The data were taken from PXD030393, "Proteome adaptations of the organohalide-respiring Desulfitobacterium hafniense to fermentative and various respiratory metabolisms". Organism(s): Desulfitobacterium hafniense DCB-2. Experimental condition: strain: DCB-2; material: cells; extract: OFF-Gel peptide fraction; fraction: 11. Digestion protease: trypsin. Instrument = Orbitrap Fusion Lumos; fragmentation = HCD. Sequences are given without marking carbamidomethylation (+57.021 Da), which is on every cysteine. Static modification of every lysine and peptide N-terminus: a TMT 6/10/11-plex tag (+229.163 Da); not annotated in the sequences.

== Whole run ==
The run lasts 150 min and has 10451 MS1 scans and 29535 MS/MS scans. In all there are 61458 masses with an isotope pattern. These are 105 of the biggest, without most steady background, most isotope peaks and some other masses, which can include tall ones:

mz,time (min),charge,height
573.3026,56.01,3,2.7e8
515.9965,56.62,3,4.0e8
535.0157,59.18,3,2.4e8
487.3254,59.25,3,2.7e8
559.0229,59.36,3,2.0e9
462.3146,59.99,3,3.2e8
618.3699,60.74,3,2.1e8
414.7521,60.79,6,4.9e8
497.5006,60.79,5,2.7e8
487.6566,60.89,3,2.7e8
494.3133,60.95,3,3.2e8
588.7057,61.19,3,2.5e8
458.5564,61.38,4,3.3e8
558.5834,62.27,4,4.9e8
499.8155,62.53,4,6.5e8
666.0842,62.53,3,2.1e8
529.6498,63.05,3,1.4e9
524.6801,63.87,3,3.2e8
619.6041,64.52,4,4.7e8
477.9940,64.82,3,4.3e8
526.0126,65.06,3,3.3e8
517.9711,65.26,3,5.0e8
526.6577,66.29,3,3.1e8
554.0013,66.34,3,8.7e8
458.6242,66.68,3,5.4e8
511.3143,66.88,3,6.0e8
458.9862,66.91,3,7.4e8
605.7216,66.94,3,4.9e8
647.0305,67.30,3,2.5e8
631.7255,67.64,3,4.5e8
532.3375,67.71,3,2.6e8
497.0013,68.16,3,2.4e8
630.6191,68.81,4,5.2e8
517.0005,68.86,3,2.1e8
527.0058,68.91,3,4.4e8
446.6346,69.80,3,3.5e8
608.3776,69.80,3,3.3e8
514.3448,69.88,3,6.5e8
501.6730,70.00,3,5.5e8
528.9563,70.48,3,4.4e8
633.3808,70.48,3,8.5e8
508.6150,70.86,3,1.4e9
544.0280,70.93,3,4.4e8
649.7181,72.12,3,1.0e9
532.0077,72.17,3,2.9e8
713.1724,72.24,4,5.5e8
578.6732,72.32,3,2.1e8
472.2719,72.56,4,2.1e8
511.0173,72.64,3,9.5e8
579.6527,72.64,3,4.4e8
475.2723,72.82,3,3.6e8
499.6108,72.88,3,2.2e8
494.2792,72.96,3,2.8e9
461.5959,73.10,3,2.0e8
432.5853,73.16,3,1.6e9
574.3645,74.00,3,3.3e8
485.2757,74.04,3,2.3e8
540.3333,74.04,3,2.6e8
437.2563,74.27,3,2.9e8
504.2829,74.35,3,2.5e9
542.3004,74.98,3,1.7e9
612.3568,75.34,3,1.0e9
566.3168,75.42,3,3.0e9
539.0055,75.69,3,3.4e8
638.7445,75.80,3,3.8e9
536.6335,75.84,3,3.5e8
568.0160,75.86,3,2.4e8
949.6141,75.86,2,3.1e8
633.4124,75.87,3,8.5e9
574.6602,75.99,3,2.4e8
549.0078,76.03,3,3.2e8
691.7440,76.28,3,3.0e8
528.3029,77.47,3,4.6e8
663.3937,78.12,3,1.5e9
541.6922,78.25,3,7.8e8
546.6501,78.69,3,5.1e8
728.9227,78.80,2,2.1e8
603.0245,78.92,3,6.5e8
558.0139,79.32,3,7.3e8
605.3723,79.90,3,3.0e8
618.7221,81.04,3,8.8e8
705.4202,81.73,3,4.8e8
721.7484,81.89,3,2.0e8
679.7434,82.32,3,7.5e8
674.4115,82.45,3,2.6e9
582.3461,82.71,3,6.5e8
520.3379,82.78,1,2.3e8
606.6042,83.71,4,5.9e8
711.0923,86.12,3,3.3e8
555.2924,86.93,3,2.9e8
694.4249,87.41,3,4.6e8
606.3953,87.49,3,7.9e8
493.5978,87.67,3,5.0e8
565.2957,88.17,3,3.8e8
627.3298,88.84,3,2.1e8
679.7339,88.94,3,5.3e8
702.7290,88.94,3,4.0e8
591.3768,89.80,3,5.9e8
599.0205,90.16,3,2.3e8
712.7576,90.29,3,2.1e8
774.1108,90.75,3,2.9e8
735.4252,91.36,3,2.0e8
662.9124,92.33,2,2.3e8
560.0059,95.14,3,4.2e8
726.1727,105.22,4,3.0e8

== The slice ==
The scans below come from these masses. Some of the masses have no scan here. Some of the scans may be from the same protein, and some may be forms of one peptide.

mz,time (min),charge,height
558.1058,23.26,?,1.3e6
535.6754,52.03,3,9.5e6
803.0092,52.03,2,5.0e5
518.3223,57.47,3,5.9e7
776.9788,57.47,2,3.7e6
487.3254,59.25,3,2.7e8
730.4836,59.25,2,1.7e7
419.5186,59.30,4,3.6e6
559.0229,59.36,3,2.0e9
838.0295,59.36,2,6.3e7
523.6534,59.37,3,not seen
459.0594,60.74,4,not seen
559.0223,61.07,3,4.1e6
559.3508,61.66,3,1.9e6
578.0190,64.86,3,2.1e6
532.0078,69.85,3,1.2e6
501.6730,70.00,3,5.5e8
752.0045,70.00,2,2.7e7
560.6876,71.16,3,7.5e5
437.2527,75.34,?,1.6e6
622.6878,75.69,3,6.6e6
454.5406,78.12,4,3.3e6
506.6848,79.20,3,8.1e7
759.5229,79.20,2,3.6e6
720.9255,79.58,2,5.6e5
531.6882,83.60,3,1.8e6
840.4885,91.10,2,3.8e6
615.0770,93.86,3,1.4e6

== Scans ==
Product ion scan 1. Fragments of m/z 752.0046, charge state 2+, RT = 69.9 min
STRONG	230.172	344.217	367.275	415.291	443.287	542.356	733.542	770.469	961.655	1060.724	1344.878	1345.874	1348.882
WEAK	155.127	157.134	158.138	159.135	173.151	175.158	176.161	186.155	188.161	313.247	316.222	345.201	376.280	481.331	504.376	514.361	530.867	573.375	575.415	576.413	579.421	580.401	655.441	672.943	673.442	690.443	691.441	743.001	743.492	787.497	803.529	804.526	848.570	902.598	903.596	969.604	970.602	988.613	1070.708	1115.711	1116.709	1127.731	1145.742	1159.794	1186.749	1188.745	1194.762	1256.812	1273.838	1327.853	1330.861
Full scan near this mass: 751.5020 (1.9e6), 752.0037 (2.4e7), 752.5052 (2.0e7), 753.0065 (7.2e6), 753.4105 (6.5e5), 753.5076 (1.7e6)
Fragment annotation: 376.280 -> y1 +K | 733.542 -> y2 +K | 848.570 -> y3 +D | 961.655 -> y4 +L | 481.331 -> y4++ | 1060.724 -> y5 +V | 530.867 -> y5++ | 1159.794 -> y6 +V | 580.401 -> y6++ | 344.217 -> b1 +N | 443.287 -> b2 +V | 542.356 -> b3 +V | 655.441 -> b4 +L | 770.469 -> b5 +D | 1127.731 -> b6 +K | 316.222 -> a1 | 415.291 -> a2 | 514.361 -> a3 | 743.001 -> prec-H2O++ | 743.492 -> prec-NH3++ | 230.172 -> cleaved tag
Putative peptide: NVVLDKK, probability 98%

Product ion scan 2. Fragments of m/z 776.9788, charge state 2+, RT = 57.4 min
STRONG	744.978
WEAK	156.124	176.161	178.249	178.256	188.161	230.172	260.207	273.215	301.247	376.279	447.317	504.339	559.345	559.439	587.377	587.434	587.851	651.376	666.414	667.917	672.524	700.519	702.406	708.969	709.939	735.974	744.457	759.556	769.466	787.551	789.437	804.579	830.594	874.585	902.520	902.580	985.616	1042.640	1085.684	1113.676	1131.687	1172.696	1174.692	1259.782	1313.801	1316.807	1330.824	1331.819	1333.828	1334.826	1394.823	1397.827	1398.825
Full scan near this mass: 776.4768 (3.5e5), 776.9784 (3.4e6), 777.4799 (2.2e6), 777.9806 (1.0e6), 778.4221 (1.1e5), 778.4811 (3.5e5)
Fragment annotation: 376.279 -> y1 +K | 447.317 -> y2 +A | 504.339 -> y3 +G | 651.376 -> y4 +M[Oxidation] | 587.434 -> b1 +K | 700.519 -> b2 +L | 787.551 -> b3 +S | 902.580 -> b4 +D | 587.377 -> y4-CH4SO | 702.406 -> y5-CH4SO | 789.437 -> y6-CH4SO | 902.520 -> y7-CH4SO | 985.616 -> b5-CH4SO | 1042.640 -> b6-CH4SO | 1113.676 -> b7-CH4SO | 559.439 -> a1 | 672.524 -> a2 | 759.556 -> a3 | 874.585 -> a4 | 744.978 -> prec-CH4SO++ | 230.172 -> cleaved tag
Putative peptide: KLSDM[Oxidation]GAK, probability 99%

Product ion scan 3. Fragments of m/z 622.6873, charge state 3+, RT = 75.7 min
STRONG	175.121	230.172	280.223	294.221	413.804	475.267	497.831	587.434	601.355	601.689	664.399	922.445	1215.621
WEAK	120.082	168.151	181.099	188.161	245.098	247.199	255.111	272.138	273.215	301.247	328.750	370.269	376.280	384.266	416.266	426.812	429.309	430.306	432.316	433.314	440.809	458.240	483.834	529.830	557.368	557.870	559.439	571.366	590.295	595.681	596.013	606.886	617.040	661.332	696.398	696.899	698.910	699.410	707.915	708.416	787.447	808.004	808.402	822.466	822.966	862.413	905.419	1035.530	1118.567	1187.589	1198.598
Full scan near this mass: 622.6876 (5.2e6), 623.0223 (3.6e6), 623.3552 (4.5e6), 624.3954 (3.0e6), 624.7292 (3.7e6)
Fragment annotation: 175.121 -> y1 +R | 475.267 -> y4 +SVN | 590.295 -> y5 +D | 661.332 -> y6 +A | 808.402 -> y7 +F | 922.445 -> y8 +N | 1035.530 -> y9 +I | 587.434 -> b1 +K | 294.221 -> b1++ | 416.266 -> b3++ +PM[Oxidation] | 529.830 -> b5++ +IN | 696.398 -> b8++ +FAD | 272.138 -> y2-NH3 | 458.240 -> y4-NH3 | 905.419 -> y8-NH3 | 1118.567 -> y10-CH4SO | 1215.621 -> y11-CH4SO | 559.439 -> a1 | 601.355 -> prec-CH4SO+++ | 120.082 -> immonium F | 230.172 -> cleaved tag | 696.899 -> b8++ iso1
Putative peptide: KPM[Oxidation]INFADSVNR, probability 99%

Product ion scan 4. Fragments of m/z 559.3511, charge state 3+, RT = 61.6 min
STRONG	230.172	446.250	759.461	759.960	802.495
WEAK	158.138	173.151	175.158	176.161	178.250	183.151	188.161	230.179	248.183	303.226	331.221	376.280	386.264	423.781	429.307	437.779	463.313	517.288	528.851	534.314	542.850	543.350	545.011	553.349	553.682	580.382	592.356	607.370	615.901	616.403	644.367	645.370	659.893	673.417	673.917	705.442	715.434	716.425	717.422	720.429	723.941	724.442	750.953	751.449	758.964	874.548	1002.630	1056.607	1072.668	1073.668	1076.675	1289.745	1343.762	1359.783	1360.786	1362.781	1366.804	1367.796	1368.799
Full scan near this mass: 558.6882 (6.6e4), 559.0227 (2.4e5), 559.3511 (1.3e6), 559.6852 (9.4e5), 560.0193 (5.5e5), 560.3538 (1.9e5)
Fragment annotation: 376.280 -> y1 +K | 463.313 -> y2 +S | 592.356 -> y3 +E | 705.442 -> y4 +I | 802.495 -> y5 +P | 580.382 -> y6++ +K | 615.901 -> y7++ +A | 673.417 -> y8++ +N[Deamidated] | 331.221 -> b1 +T | 446.250 -> b2 +N[Deamidated] | 517.288 -> b3 +A | 874.548 -> b4 +K | 437.779 -> b4++ | 542.850 -> b6++ +PI | 607.370 -> b7++ +E | 303.226 -> a1 | 553.349 -> prec-H2O+++ | 230.172 -> cleaved tag | 543.350 -> b6++ iso1 | 616.403 -> y7++ iso1
Putative peptide: TN[Deamidated]AKPIESK, probability 99%

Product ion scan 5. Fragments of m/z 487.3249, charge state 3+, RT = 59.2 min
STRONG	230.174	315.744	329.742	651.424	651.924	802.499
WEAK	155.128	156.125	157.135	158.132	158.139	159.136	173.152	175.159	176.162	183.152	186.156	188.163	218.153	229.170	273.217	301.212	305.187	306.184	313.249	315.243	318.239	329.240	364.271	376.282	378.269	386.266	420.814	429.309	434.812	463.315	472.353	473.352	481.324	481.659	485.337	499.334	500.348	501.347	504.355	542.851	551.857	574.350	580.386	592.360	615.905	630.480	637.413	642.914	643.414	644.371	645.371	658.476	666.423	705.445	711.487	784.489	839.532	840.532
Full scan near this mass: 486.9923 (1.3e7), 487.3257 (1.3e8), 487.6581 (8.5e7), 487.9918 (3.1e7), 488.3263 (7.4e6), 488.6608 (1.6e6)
Relative to scan 4, this peptide measures about 216.08 Da lighter. Recurring here: that scan's y1, y2, y3, y4, y5 and y6++. Moved by the same mass, divided by the ion's charge: that scan's b3 to 301.212 (b1 here), b4 to 658.476 (b2 here), b4++ to 329.742 (b2++ here), b6++ to 434.812 (b4++ here), b7++ to 499.334 (b5++ here).
Fragment annotation: 376.282 -> y1 +K | 463.315 -> y2 +S | 592.360 -> y3 +E | 705.445 -> y4 +I | 802.499 -> y5 +P | 580.386 -> y6++ +K | 301.212 -> b1 +A | 658.476 -> b2 +K | 329.742 -> b2++ | 378.269 -> b3++ +P | 434.812 -> b4++ +I | 499.334 -> b5++ +E | 542.851 -> b6++ +S | 574.350 -> y3-H2O | 784.489 -> y5-H2O | 273.217 -> a1 | 630.480 -> a2 | 481.324 -> prec-H2O+++ | 230.174 -> cleaved tag | 481.659 -> prec-H2O+++ iso1
Putative peptide: AKPIESK, probability 99%

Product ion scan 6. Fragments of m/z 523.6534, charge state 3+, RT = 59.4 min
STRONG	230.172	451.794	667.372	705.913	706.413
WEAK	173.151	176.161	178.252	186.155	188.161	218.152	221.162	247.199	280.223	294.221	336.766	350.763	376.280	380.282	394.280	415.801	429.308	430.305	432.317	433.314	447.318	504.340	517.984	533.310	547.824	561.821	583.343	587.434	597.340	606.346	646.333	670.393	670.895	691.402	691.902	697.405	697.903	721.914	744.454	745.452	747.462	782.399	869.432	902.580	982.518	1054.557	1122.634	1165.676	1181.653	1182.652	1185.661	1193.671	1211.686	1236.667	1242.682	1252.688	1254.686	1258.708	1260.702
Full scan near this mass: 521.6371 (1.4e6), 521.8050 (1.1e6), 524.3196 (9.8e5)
Against scan 2, the neutral mass is about 16.00 Da heavier. Recurring here: scan 2's b1, b4, y1, y2 and y3. Moved by the same mass: that scan's y4 to 667.372.
Fragment annotation: 376.280 -> y1 +K | 447.318 -> y2 +A | 504.340 -> y3 +G | 667.372 -> y4 +M[Dioxidation] | 782.399 -> y5 +D | 869.432 -> y6 +S | 982.518 -> y7 +L | 587.434 -> b1 +K | 294.221 -> b1++ | 350.763 -> b2++ +L | 394.280 -> b3++ +S | 902.580 -> b4 +D | 451.794 -> b4++ | 533.310 -> b5++ +M[Dioxidation] | 1122.634 -> b6 +G | 561.821 -> b6++ | 1193.671 -> b7 +A | 597.340 -> b7++ | 429.308 -> y2-H2O | 1165.676 -> a7 | 230.172 -> cleaved tag
Putative peptide: KLSDM[Dioxidation]GAK, probability 90%

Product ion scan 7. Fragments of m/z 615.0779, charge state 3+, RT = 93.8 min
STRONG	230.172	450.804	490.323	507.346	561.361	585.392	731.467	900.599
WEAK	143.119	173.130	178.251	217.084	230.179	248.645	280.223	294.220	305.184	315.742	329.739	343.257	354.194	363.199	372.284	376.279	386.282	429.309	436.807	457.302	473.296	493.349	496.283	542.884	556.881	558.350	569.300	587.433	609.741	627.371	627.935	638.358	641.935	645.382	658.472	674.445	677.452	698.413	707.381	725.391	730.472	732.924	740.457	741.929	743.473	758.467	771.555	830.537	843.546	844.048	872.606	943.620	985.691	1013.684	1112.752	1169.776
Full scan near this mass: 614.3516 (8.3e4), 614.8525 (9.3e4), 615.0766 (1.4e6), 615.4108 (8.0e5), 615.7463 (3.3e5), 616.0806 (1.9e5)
Fragment annotation: 376.279 -> y1 +K | 490.323 -> y2 +N | 561.361 -> y3 +A | 674.445 -> y4 +L | 731.467 -> y5 +G | 830.537 -> y6 +V | 943.620 -> y7 +L | 587.433 -> b1 +K | 294.220 -> b1++ | 658.472 -> b2 +A | 329.739 -> b2++ | 771.555 -> b3 +L | 386.282 -> b3++ | 900.599 -> b4 +E | 450.804 -> b4++ | 1013.684 -> b5 +L | 507.346 -> b5++ | 1112.752 -> b6 +V | 556.881 -> b6++ | 1169.776 -> b7 +G | 585.392 -> b7++ | 641.935 -> b8++ +L | 677.452 -> b9++ +A | 473.296 -> y2-NH3 | 872.606 -> a4 | 985.691 -> a5 | 230.172 -> cleaved tag
Putative peptide: KALELVGLANK, probability 99%

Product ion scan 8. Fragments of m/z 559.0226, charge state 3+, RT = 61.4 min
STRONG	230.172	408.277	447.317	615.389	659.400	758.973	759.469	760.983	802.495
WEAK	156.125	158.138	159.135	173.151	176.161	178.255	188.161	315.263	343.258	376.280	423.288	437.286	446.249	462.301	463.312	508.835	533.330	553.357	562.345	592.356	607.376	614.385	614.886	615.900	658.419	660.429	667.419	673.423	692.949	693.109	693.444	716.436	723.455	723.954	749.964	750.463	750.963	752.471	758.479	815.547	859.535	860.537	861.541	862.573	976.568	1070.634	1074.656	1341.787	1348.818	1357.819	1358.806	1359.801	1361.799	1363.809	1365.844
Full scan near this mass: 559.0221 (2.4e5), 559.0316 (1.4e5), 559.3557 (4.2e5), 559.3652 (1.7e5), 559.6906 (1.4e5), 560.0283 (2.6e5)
Compared with scan 4, the neutral mass is about 0.99 Da lighter. Recurring here: scan 4's y1, y2, y3, y5 and y7++. Moved by the same mass, divided by the ion's charge: that scan's b4++ to 437.286.
Fragment annotation: 376.280 -> y1 +K | 463.312 -> y2 +S | 592.356 -> y3 +E | 802.495 -> y5 +PI | 615.900 -> y7++ +AK | 437.286 -> b4++ | 230.172 -> cleaved tag
Putative peptide: TNAKPIESK, probability 90%

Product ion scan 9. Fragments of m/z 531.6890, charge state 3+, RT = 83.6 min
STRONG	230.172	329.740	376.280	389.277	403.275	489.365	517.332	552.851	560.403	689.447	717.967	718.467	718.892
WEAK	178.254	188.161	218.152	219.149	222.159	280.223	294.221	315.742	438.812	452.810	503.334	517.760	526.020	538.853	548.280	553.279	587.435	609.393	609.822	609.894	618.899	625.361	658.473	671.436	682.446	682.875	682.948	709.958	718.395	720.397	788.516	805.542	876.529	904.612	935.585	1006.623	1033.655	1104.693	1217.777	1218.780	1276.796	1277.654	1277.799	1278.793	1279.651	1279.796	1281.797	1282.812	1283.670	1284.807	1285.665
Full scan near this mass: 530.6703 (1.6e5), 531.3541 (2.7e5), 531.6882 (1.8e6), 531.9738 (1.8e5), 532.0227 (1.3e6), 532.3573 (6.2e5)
Fragment annotation: 376.280 -> y1 +K | 489.365 -> y2 +L | 560.403 -> y3 +A | 689.447 -> y4 +E | 788.516 -> y5 +V | 935.585 -> y6 +F | 1006.623 -> y7 +A | 587.435 -> b1 +K | 294.221 -> b1++ | 658.473 -> b2 +A | 329.740 -> b2++ | 805.542 -> b3 +F | 403.275 -> b3++ | 904.612 -> b4 +V | 452.810 -> b4++ | 1033.655 -> b5 +E | 517.332 -> b5++ | 1104.693 -> b6 +A | 552.851 -> b6++ | 1217.777 -> b7 +L | 609.393 -> b7++ | 671.436 -> y4-H2O | 230.172 -> cleaved tag | 609.894 -> b7++ iso1 | 1218.780 -> b7 iso1
Putative peptide: KAFVEALK, probability 99%

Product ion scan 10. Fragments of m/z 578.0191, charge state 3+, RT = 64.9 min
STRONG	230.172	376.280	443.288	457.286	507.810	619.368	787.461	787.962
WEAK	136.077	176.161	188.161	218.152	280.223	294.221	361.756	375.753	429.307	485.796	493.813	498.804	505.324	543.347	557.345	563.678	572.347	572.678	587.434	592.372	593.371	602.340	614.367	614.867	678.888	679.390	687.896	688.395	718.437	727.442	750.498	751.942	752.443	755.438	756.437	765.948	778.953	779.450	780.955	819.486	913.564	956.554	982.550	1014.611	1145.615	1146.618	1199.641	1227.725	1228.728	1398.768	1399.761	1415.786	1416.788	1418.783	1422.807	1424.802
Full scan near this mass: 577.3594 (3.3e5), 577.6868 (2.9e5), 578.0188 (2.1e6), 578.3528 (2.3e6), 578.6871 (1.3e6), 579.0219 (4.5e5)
Fragment annotation: 376.280 -> y1 +K | 505.324 -> y2 +E | 619.368 -> y3 +N | 718.437 -> y4 +V | 819.486 -> y5 +T | 982.550 -> y6 +Y | 1145.615 -> y7 +Y | 587.434 -> b1 +K | 294.221 -> b1++ | 750.498 -> b2 +Y | 375.753 -> b2++ | 913.564 -> b3 +Y | 457.286 -> b3++ | 1014.611 -> b4 +T | 507.810 -> b4++ | 557.345 -> b5++ +V | 1227.725 -> b6 +N | 614.367 -> b6++ | 678.888 -> b7++ +E | 602.340 -> y3-NH3 | 498.804 -> b4-H2O++ | 572.347 -> prec-NH3+++ | 136.077 -> immonium Y | 230.172 -> cleaved tag | 572.678 -> prec-NH3+++ iso1 | 614.867 -> b6++ iso1 | 679.390 -> b7++ iso1 | 1146.618 -> y7 iso1 | 1228.728 -> b6 iso1
Putative peptide: KYYTVNEK, probability 99%

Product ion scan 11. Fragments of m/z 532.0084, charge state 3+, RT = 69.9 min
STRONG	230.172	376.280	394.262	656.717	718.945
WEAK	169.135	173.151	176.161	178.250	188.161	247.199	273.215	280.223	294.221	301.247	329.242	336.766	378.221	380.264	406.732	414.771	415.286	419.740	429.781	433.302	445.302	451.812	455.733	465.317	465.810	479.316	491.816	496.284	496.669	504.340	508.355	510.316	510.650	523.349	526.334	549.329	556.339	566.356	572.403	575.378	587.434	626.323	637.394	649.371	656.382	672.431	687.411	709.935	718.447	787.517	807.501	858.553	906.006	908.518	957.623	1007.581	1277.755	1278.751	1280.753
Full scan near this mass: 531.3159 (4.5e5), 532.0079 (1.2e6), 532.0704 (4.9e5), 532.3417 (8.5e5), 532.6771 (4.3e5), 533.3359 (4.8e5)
Fragment annotation: 376.280 -> y1 +K | 566.356 -> y2 +W[Trp->Kynurenin] | 637.394 -> y3 +A | 807.501 -> y5 +AV | 1007.581 -> y7 +AE | 587.434 -> b1 +K | 294.221 -> b1++ | 787.517 -> b3 +AE | 394.262 -> b3++ | 858.553 -> b4 +A | 429.781 -> b4++ | 957.623 -> b5 +V | 479.316 -> b5++ | 549.329 -> y2-NH3 | 526.334 -> prec-NH3+++ | 230.172 -> cleaved tag
Putative peptide: KAEAVAW[Trp->Kynurenin]K, probability 90%

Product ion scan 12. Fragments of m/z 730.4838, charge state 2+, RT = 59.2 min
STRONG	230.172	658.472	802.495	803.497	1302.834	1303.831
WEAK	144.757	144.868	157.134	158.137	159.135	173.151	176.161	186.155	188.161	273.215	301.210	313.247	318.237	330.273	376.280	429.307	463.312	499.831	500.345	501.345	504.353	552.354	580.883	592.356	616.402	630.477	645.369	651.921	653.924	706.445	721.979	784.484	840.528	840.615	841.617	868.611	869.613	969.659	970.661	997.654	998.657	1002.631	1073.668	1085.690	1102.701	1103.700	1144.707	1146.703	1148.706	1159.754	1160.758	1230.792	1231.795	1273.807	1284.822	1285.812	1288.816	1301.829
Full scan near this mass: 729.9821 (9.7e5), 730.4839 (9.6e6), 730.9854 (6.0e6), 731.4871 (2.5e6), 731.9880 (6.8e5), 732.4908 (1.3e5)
The same neutral mass as scan 5, in a different charge state and at about the same time. Shared peaks include scan 5's b1, b2, y1, y2, y3 and y5.
Fragment annotation: 376.280 -> y1 +K | 463.312 -> y2 +S | 592.356 -> y3 +E | 802.495 -> y5 +PI | 1159.754 -> y6 +K | 301.210 -> b1 +A | 658.472 -> b2 +K | 868.611 -> b4 +PI | 997.654 -> b5 +E | 784.484 -> y5-H2O | 273.215 -> a1 | 630.477 -> a2 | 840.615 -> a4 | 969.659 -> a5 | 230.172 -> cleaved tag
Putative peptide: AKPIESK, probability 95%

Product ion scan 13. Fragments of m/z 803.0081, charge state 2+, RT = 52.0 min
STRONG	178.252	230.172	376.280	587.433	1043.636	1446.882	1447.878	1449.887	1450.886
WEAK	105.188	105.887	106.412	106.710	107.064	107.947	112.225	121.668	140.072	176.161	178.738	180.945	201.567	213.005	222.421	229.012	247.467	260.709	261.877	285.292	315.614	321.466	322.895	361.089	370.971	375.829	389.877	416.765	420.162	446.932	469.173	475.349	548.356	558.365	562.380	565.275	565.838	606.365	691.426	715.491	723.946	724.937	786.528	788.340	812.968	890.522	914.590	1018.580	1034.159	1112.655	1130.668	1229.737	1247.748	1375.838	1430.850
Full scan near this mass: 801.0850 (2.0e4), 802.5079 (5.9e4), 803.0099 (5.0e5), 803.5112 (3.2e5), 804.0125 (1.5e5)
Fragment annotation: 376.280 -> y1 +K | 475.349 -> y2 +V | 562.380 -> y3 +S | 691.426 -> y4 +E | 890.522 -> y6 +AQ | 1018.580 -> y7 +Q | 587.433 -> b1 +K | 715.491 -> b2 +Q | 786.528 -> b3 +A | 914.590 -> b4 +Q | 1043.636 -> b5 +E | 1130.668 -> b6 +S | 565.838 -> b6++ | 1229.737 -> b7 +V | 1112.655 -> b6-H2O | 606.365 -> b7-H2O++ | 230.172 -> cleaved tag
Putative peptide: KQAQESVK, probability 99%

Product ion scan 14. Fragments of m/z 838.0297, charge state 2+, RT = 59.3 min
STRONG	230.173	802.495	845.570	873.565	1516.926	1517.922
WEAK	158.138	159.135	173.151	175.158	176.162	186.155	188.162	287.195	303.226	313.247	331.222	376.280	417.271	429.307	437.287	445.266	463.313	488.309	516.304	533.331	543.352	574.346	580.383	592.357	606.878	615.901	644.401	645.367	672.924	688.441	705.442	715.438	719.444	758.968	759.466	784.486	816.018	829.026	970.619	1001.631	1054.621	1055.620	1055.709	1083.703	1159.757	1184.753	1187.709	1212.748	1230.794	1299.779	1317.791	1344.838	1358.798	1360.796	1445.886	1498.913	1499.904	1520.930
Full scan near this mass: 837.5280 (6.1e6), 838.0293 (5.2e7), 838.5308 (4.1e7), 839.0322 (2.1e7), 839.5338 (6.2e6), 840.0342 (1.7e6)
The same neutral mass as scan 8, in a different charge state, but 2 min earlier. Recurring here: scan 8's b4++, y1, y2, y3, y5 and y7++.
Fragment annotation: 376.280 -> y1 +K | 463.313 -> y2 +S | 592.357 -> y3 +E | 705.442 -> y4 +I | 802.495 -> y5 +P | 1159.757 -> y6 +K | 580.383 -> y6++ | 1230.794 -> y7 +A | 615.901 -> y7++ | 1344.838 -> y8 +N | 672.924 -> y8++ | 331.222 -> b1 +T | 445.266 -> b2 +N | 516.304 -> b3 +A | 873.565 -> b4 +K | 437.287 -> b4++ | 970.619 -> b5 +P | 1083.703 -> b6 +I | 1212.748 -> b7 +E | 606.878 -> b7++ | 1299.779 -> b8 +S | 574.346 -> y3-H2O | 784.486 -> y5-H2O | 303.226 -> a1 | 417.271 -> a2 | 488.309 -> a3 | 845.570 -> a4 | 1055.709 -> a6 | 1184.753 -> a7 | 829.026 -> prec-H2O++ | 429.307 -> internal AK | 543.352 -> internal NAK | 230.173 -> cleaved tag
Putative peptide: TNAKPIESK, probability 99%

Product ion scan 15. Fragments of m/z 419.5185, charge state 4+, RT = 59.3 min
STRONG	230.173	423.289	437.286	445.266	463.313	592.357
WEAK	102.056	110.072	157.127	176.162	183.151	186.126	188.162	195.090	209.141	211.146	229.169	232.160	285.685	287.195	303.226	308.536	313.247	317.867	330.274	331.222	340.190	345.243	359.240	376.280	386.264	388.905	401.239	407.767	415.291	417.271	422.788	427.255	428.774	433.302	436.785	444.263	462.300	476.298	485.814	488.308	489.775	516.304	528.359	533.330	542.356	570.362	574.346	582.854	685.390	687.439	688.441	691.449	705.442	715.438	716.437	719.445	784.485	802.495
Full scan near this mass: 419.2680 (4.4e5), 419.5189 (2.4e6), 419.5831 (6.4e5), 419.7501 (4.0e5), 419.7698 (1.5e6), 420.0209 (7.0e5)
The same neutral mass as scan 14, at another charge and at about the same time. Shared peaks include scan 14's b2, b3, b4++, y1, y2, y3, y4 and y5.
Fragment annotation: 376.280 -> y1 +K | 463.313 -> y2 +S | 232.160 -> y2++ | 592.357 -> y3 +E | 705.442 -> y4 +I | 802.495 -> y5 +P | 331.222 -> b1 +T | 445.266 -> b2 +N | 516.304 -> b3 +A | 437.286 -> b4++ +K | 485.814 -> b5++ +P | 542.356 -> b6++ +I | 574.346 -> y3-H2O | 784.485 -> y5-H2O | 427.255 -> b2-H2O | 428.774 -> b4-NH3++ | 303.226 -> a1 | 417.271 -> a2 | 488.308 -> a3 | 183.151 -> internal PI-CO | 211.146 -> internal PI | 340.190 -> internal PIE | 102.056 -> immonium E | 230.173 -> cleaved tag
Putative peptide: TNAKPIESK, probability 99%

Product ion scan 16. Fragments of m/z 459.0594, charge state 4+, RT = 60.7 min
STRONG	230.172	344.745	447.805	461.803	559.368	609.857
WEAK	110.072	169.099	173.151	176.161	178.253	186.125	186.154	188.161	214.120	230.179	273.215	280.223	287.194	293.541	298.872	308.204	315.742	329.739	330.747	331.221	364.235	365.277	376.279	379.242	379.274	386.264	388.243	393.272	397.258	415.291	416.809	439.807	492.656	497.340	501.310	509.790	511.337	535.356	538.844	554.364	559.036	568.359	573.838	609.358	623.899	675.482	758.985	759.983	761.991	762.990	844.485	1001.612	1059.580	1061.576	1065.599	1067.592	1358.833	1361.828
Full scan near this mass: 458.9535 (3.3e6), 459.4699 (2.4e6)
Fragment annotation: 376.279 -> y1 +K | 416.809 -> y3++ +VK | 538.844 -> y5++ +ED | 623.899 -> y7++ +AV | 329.739 -> b2++ +KA | 379.274 -> b3++ +V | 1001.612 -> b5 +ED | 501.310 -> b5++ | 230.172 -> cleaved tag
Putative peptide: KAVEDVKK, probability 70%

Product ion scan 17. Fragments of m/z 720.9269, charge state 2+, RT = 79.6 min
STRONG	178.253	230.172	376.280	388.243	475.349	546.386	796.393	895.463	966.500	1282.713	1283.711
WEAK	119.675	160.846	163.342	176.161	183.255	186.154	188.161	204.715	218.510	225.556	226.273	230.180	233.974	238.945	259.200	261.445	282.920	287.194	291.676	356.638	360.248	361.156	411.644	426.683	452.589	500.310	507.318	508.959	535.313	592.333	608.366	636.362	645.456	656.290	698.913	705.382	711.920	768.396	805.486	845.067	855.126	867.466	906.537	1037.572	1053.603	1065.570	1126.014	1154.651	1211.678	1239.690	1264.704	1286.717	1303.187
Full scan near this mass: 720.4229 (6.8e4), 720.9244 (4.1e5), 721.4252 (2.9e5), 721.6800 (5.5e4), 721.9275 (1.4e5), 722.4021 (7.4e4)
Fragment annotation: 376.280 -> y1 +K | 475.349 -> y2 +V | 546.386 -> y3 +A | 645.456 -> y4 +V | 805.486 -> y5 +C | 906.537 -> y6 +T | 1053.603 -> y7 +F | 1154.651 -> y8 +T | 287.194 -> b1 +G | 388.243 -> b2 +T | 535.313 -> b3 +F | 636.362 -> b4 +T | 796.393 -> b5 +C | 895.463 -> b6 +V | 966.500 -> b7 +A | 1065.570 -> b8 +V | 259.200 -> a1 | 360.248 -> a2 | 507.318 -> a3 | 608.366 -> a4 | 768.396 -> a5 | 867.466 -> a6 | 1037.572 -> a8 | 711.920 -> prec-H2O++ | 361.156 -> internal TCV | 230.172 -> cleaved tag
Putative peptide: GTFTCVAVK, probability 99%

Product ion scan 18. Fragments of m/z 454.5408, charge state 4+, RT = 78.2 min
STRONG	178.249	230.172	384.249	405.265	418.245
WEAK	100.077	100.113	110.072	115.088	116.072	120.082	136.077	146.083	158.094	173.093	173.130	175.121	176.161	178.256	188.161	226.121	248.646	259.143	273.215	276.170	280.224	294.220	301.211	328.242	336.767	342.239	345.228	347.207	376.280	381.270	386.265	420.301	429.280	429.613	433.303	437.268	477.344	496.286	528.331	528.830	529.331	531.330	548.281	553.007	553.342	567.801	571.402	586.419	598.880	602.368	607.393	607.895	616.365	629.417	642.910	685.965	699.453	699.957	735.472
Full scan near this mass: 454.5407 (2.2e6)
Fragment annotation: 175.121 -> y1 +R | 276.170 -> y2 +T | 347.207 -> y3 +A | 418.245 -> y4 +A | 531.330 -> y5 +L | 602.368 -> y6 +A | 294.220 -> b1++ +K | 607.393 -> b6++ | 405.265 -> b6+++ | 642.910 -> b7++ +A | 699.453 -> b8++ +L | 158.094 -> y1-NH3 | 259.143 -> y2-NH3 | 420.301 -> b3-NH3++ | 598.880 -> b6-NH3++ | 230.172 -> cleaved tag | 607.895 -> b6++ iso1
Putative peptide: KLRIEDALAATR, probability 99%

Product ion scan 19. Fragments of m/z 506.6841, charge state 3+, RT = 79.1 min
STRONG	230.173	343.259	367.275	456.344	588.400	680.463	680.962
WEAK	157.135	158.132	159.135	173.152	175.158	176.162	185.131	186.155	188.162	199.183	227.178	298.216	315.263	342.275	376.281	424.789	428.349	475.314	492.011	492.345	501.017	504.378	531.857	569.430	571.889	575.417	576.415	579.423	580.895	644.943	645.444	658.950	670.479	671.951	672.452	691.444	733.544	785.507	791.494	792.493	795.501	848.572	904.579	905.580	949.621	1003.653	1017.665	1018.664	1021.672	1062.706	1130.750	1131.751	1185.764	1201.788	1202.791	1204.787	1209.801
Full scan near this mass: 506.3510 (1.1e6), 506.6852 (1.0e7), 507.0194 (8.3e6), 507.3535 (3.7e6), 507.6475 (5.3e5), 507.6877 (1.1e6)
Fragment annotation: 376.281 -> y1 +K | 733.544 -> y2 +K | 367.275 -> y2++ | 848.572 -> y3 +D | 424.789 -> y3++ | 949.621 -> y4 +T | 475.314 -> y4++ | 1062.706 -> y5 +I | 531.857 -> y5++ | 588.400 -> y6++ +L | 343.259 -> b1 +I | 456.344 -> b2 +L | 569.430 -> b3 +I | 670.479 -> b4 +T | 785.507 -> b5 +D | 571.889 -> b6++ +K | 315.263 -> a1 | 428.349 -> a2 | 230.173 -> cleaved tag
Putative peptide: ILITDKK, probability 99%

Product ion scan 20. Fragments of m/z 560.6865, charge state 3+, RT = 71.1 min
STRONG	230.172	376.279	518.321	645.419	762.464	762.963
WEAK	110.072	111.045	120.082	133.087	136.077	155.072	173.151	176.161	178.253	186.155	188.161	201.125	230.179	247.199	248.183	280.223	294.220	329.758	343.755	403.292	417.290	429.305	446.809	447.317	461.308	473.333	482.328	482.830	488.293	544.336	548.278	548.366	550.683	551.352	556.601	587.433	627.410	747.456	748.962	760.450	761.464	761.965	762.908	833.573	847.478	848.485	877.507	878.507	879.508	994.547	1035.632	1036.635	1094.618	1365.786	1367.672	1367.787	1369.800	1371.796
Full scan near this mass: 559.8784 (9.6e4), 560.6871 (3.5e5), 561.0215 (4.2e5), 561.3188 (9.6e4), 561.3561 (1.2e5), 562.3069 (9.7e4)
Fragment annotation: 376.279 -> y1 +K | 447.317 -> y2 +A | 548.366 -> y3 +T | 645.419 -> y4 +P | 760.450 -> y5 +D | 847.478 -> y6 +S | 994.547 -> y7 +F | 587.433 -> b1 +K | 294.220 -> b1++ | 343.755 -> b2++ +V | 833.573 -> b3 +F | 417.290 -> b3++ | 1035.632 -> b5 +SD | 518.321 -> b5++ | 429.305 -> y2-H2O | 627.410 -> y4-H2O | 120.082 -> immonium F | 230.172 -> cleaved tag | 1036.635 -> b5 iso1
Putative peptide: KVFSDPTAK, probability 99%

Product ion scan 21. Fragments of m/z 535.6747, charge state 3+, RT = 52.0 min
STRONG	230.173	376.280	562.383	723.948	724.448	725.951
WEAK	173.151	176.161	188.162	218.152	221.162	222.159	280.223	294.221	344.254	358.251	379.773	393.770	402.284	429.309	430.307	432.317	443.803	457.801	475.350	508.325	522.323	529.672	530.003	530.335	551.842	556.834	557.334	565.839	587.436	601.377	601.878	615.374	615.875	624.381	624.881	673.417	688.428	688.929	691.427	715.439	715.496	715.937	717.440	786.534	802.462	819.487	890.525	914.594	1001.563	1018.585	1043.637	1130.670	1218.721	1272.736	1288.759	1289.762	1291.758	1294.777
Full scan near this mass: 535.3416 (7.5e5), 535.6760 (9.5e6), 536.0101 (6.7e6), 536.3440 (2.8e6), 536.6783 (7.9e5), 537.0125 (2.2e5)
The same neutral mass as scan 13, at another charge and at about the same time. Shared peaks include that scan's b6, b6++, y1, y2, y3, y4, y6 and y7.
Fragment annotation: 376.280 -> y1 +K | 475.350 -> y2 +V | 562.383 -> y3 +S | 691.427 -> y4 +E | 819.487 -> y5 +Q | 890.525 -> y6 +A | 1018.585 -> y7 +Q | 587.436 -> b1 +K | 294.221 -> b1++ | 715.496 -> b2 +Q | 358.251 -> b2++ | 786.534 -> b3 +A | 393.770 -> b3++ | 914.594 -> b4 +Q | 457.801 -> b4++ | 1043.637 -> b5 +E | 522.323 -> b5++ | 1130.670 -> b6 +S | 565.839 -> b6++ | 615.374 -> b7++ +V | 673.417 -> y4-H2O | 802.462 -> y5-NH3 | 1001.563 -> y7-NH3 | 556.834 -> b6-H2O++ | 529.672 -> prec-H2O+++ | 530.003 -> prec-NH3+++ | 230.173 -> cleaved tag | 530.335 -> prec-NH3+++ iso1 | 557.334 -> b6-H2O++ iso1 | 615.875 -> b7++ iso1
Putative peptide: KQAQESVK, probability 99%

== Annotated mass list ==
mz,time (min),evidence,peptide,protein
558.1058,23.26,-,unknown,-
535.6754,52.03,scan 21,KQAQESVK,rpsB
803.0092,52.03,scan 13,KQAQESVK,rpsB
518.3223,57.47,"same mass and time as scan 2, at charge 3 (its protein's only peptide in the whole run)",KLSDM[Oxidation]GAK,pyridoxal kinase (B8FW67) (rests on one peptide)
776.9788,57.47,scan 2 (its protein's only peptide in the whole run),KLSDM[Oxidation]GAK,pyridoxal kinase (B8FW67) (rests on one peptide)
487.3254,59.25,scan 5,AKPIESK,groEL
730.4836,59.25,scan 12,AKPIESK,groEL
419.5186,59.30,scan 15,TNAKPIESK,groEL
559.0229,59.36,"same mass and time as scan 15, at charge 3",TNAKPIESK,groEL
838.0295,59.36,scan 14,TNAKPIESK,groEL
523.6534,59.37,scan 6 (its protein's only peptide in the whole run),KLSDM[Dioxidation]GAK,pyridoxal kinase (B8FW67) (rests on one peptide)
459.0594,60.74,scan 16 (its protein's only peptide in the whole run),KAVEDVKK (uncertain),"Uncharacterized protein (B8FRX6), if the peptide is right (rests on one peptide)"
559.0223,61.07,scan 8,TNAKPIESK,groEL
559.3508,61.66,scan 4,TN[Deamidated]AKPIESK,groEL
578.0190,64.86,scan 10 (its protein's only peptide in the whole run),KYYTVNEK,"Transcriptional regulator, PadR-like family (B8FSL4) (rests on one peptide)"
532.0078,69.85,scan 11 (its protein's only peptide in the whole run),KAEAVAW[Trp->Kynurenin]K,ATPase (B8FWK4) (rests on one peptide)
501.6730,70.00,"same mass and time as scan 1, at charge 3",NVVLDKK,groEL
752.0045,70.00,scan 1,NVVLDKK,groEL
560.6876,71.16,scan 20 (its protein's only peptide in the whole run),KVFSDPTAK,4Fe-4S ferredoxin iron-sulfur binding domain protein (B8FRA1) (rests on one peptide)
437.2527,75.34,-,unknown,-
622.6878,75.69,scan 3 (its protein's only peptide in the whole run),KPM[Oxidation]INFADSVNR,Uncharacterized protein (B8FSY7) (rests on one peptide)
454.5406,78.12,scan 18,KLRIEDALAATR,groEL
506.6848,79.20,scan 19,ILITDKK,groEL
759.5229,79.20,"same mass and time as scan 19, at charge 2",ILITDKK,groEL
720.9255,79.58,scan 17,GTFTCVAVK,groEL
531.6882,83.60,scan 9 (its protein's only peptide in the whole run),KAFVEALK,TIGR02678 family protein (B8FRF6) (rests on one peptide)
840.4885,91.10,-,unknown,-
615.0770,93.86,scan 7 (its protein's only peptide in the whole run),KALELVGLANK,ftsE (rests on one peptide)

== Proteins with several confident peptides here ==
- Scans 1, 4, 5, 8, 12, 14, 15, 17, 18 and 19: 6 peptides of Chaperonin GroEL (groEL, B8FNT7). These scans cover residues 36-42, 132-140, 218-224, 267-275 and 391-402 of its 544 residues.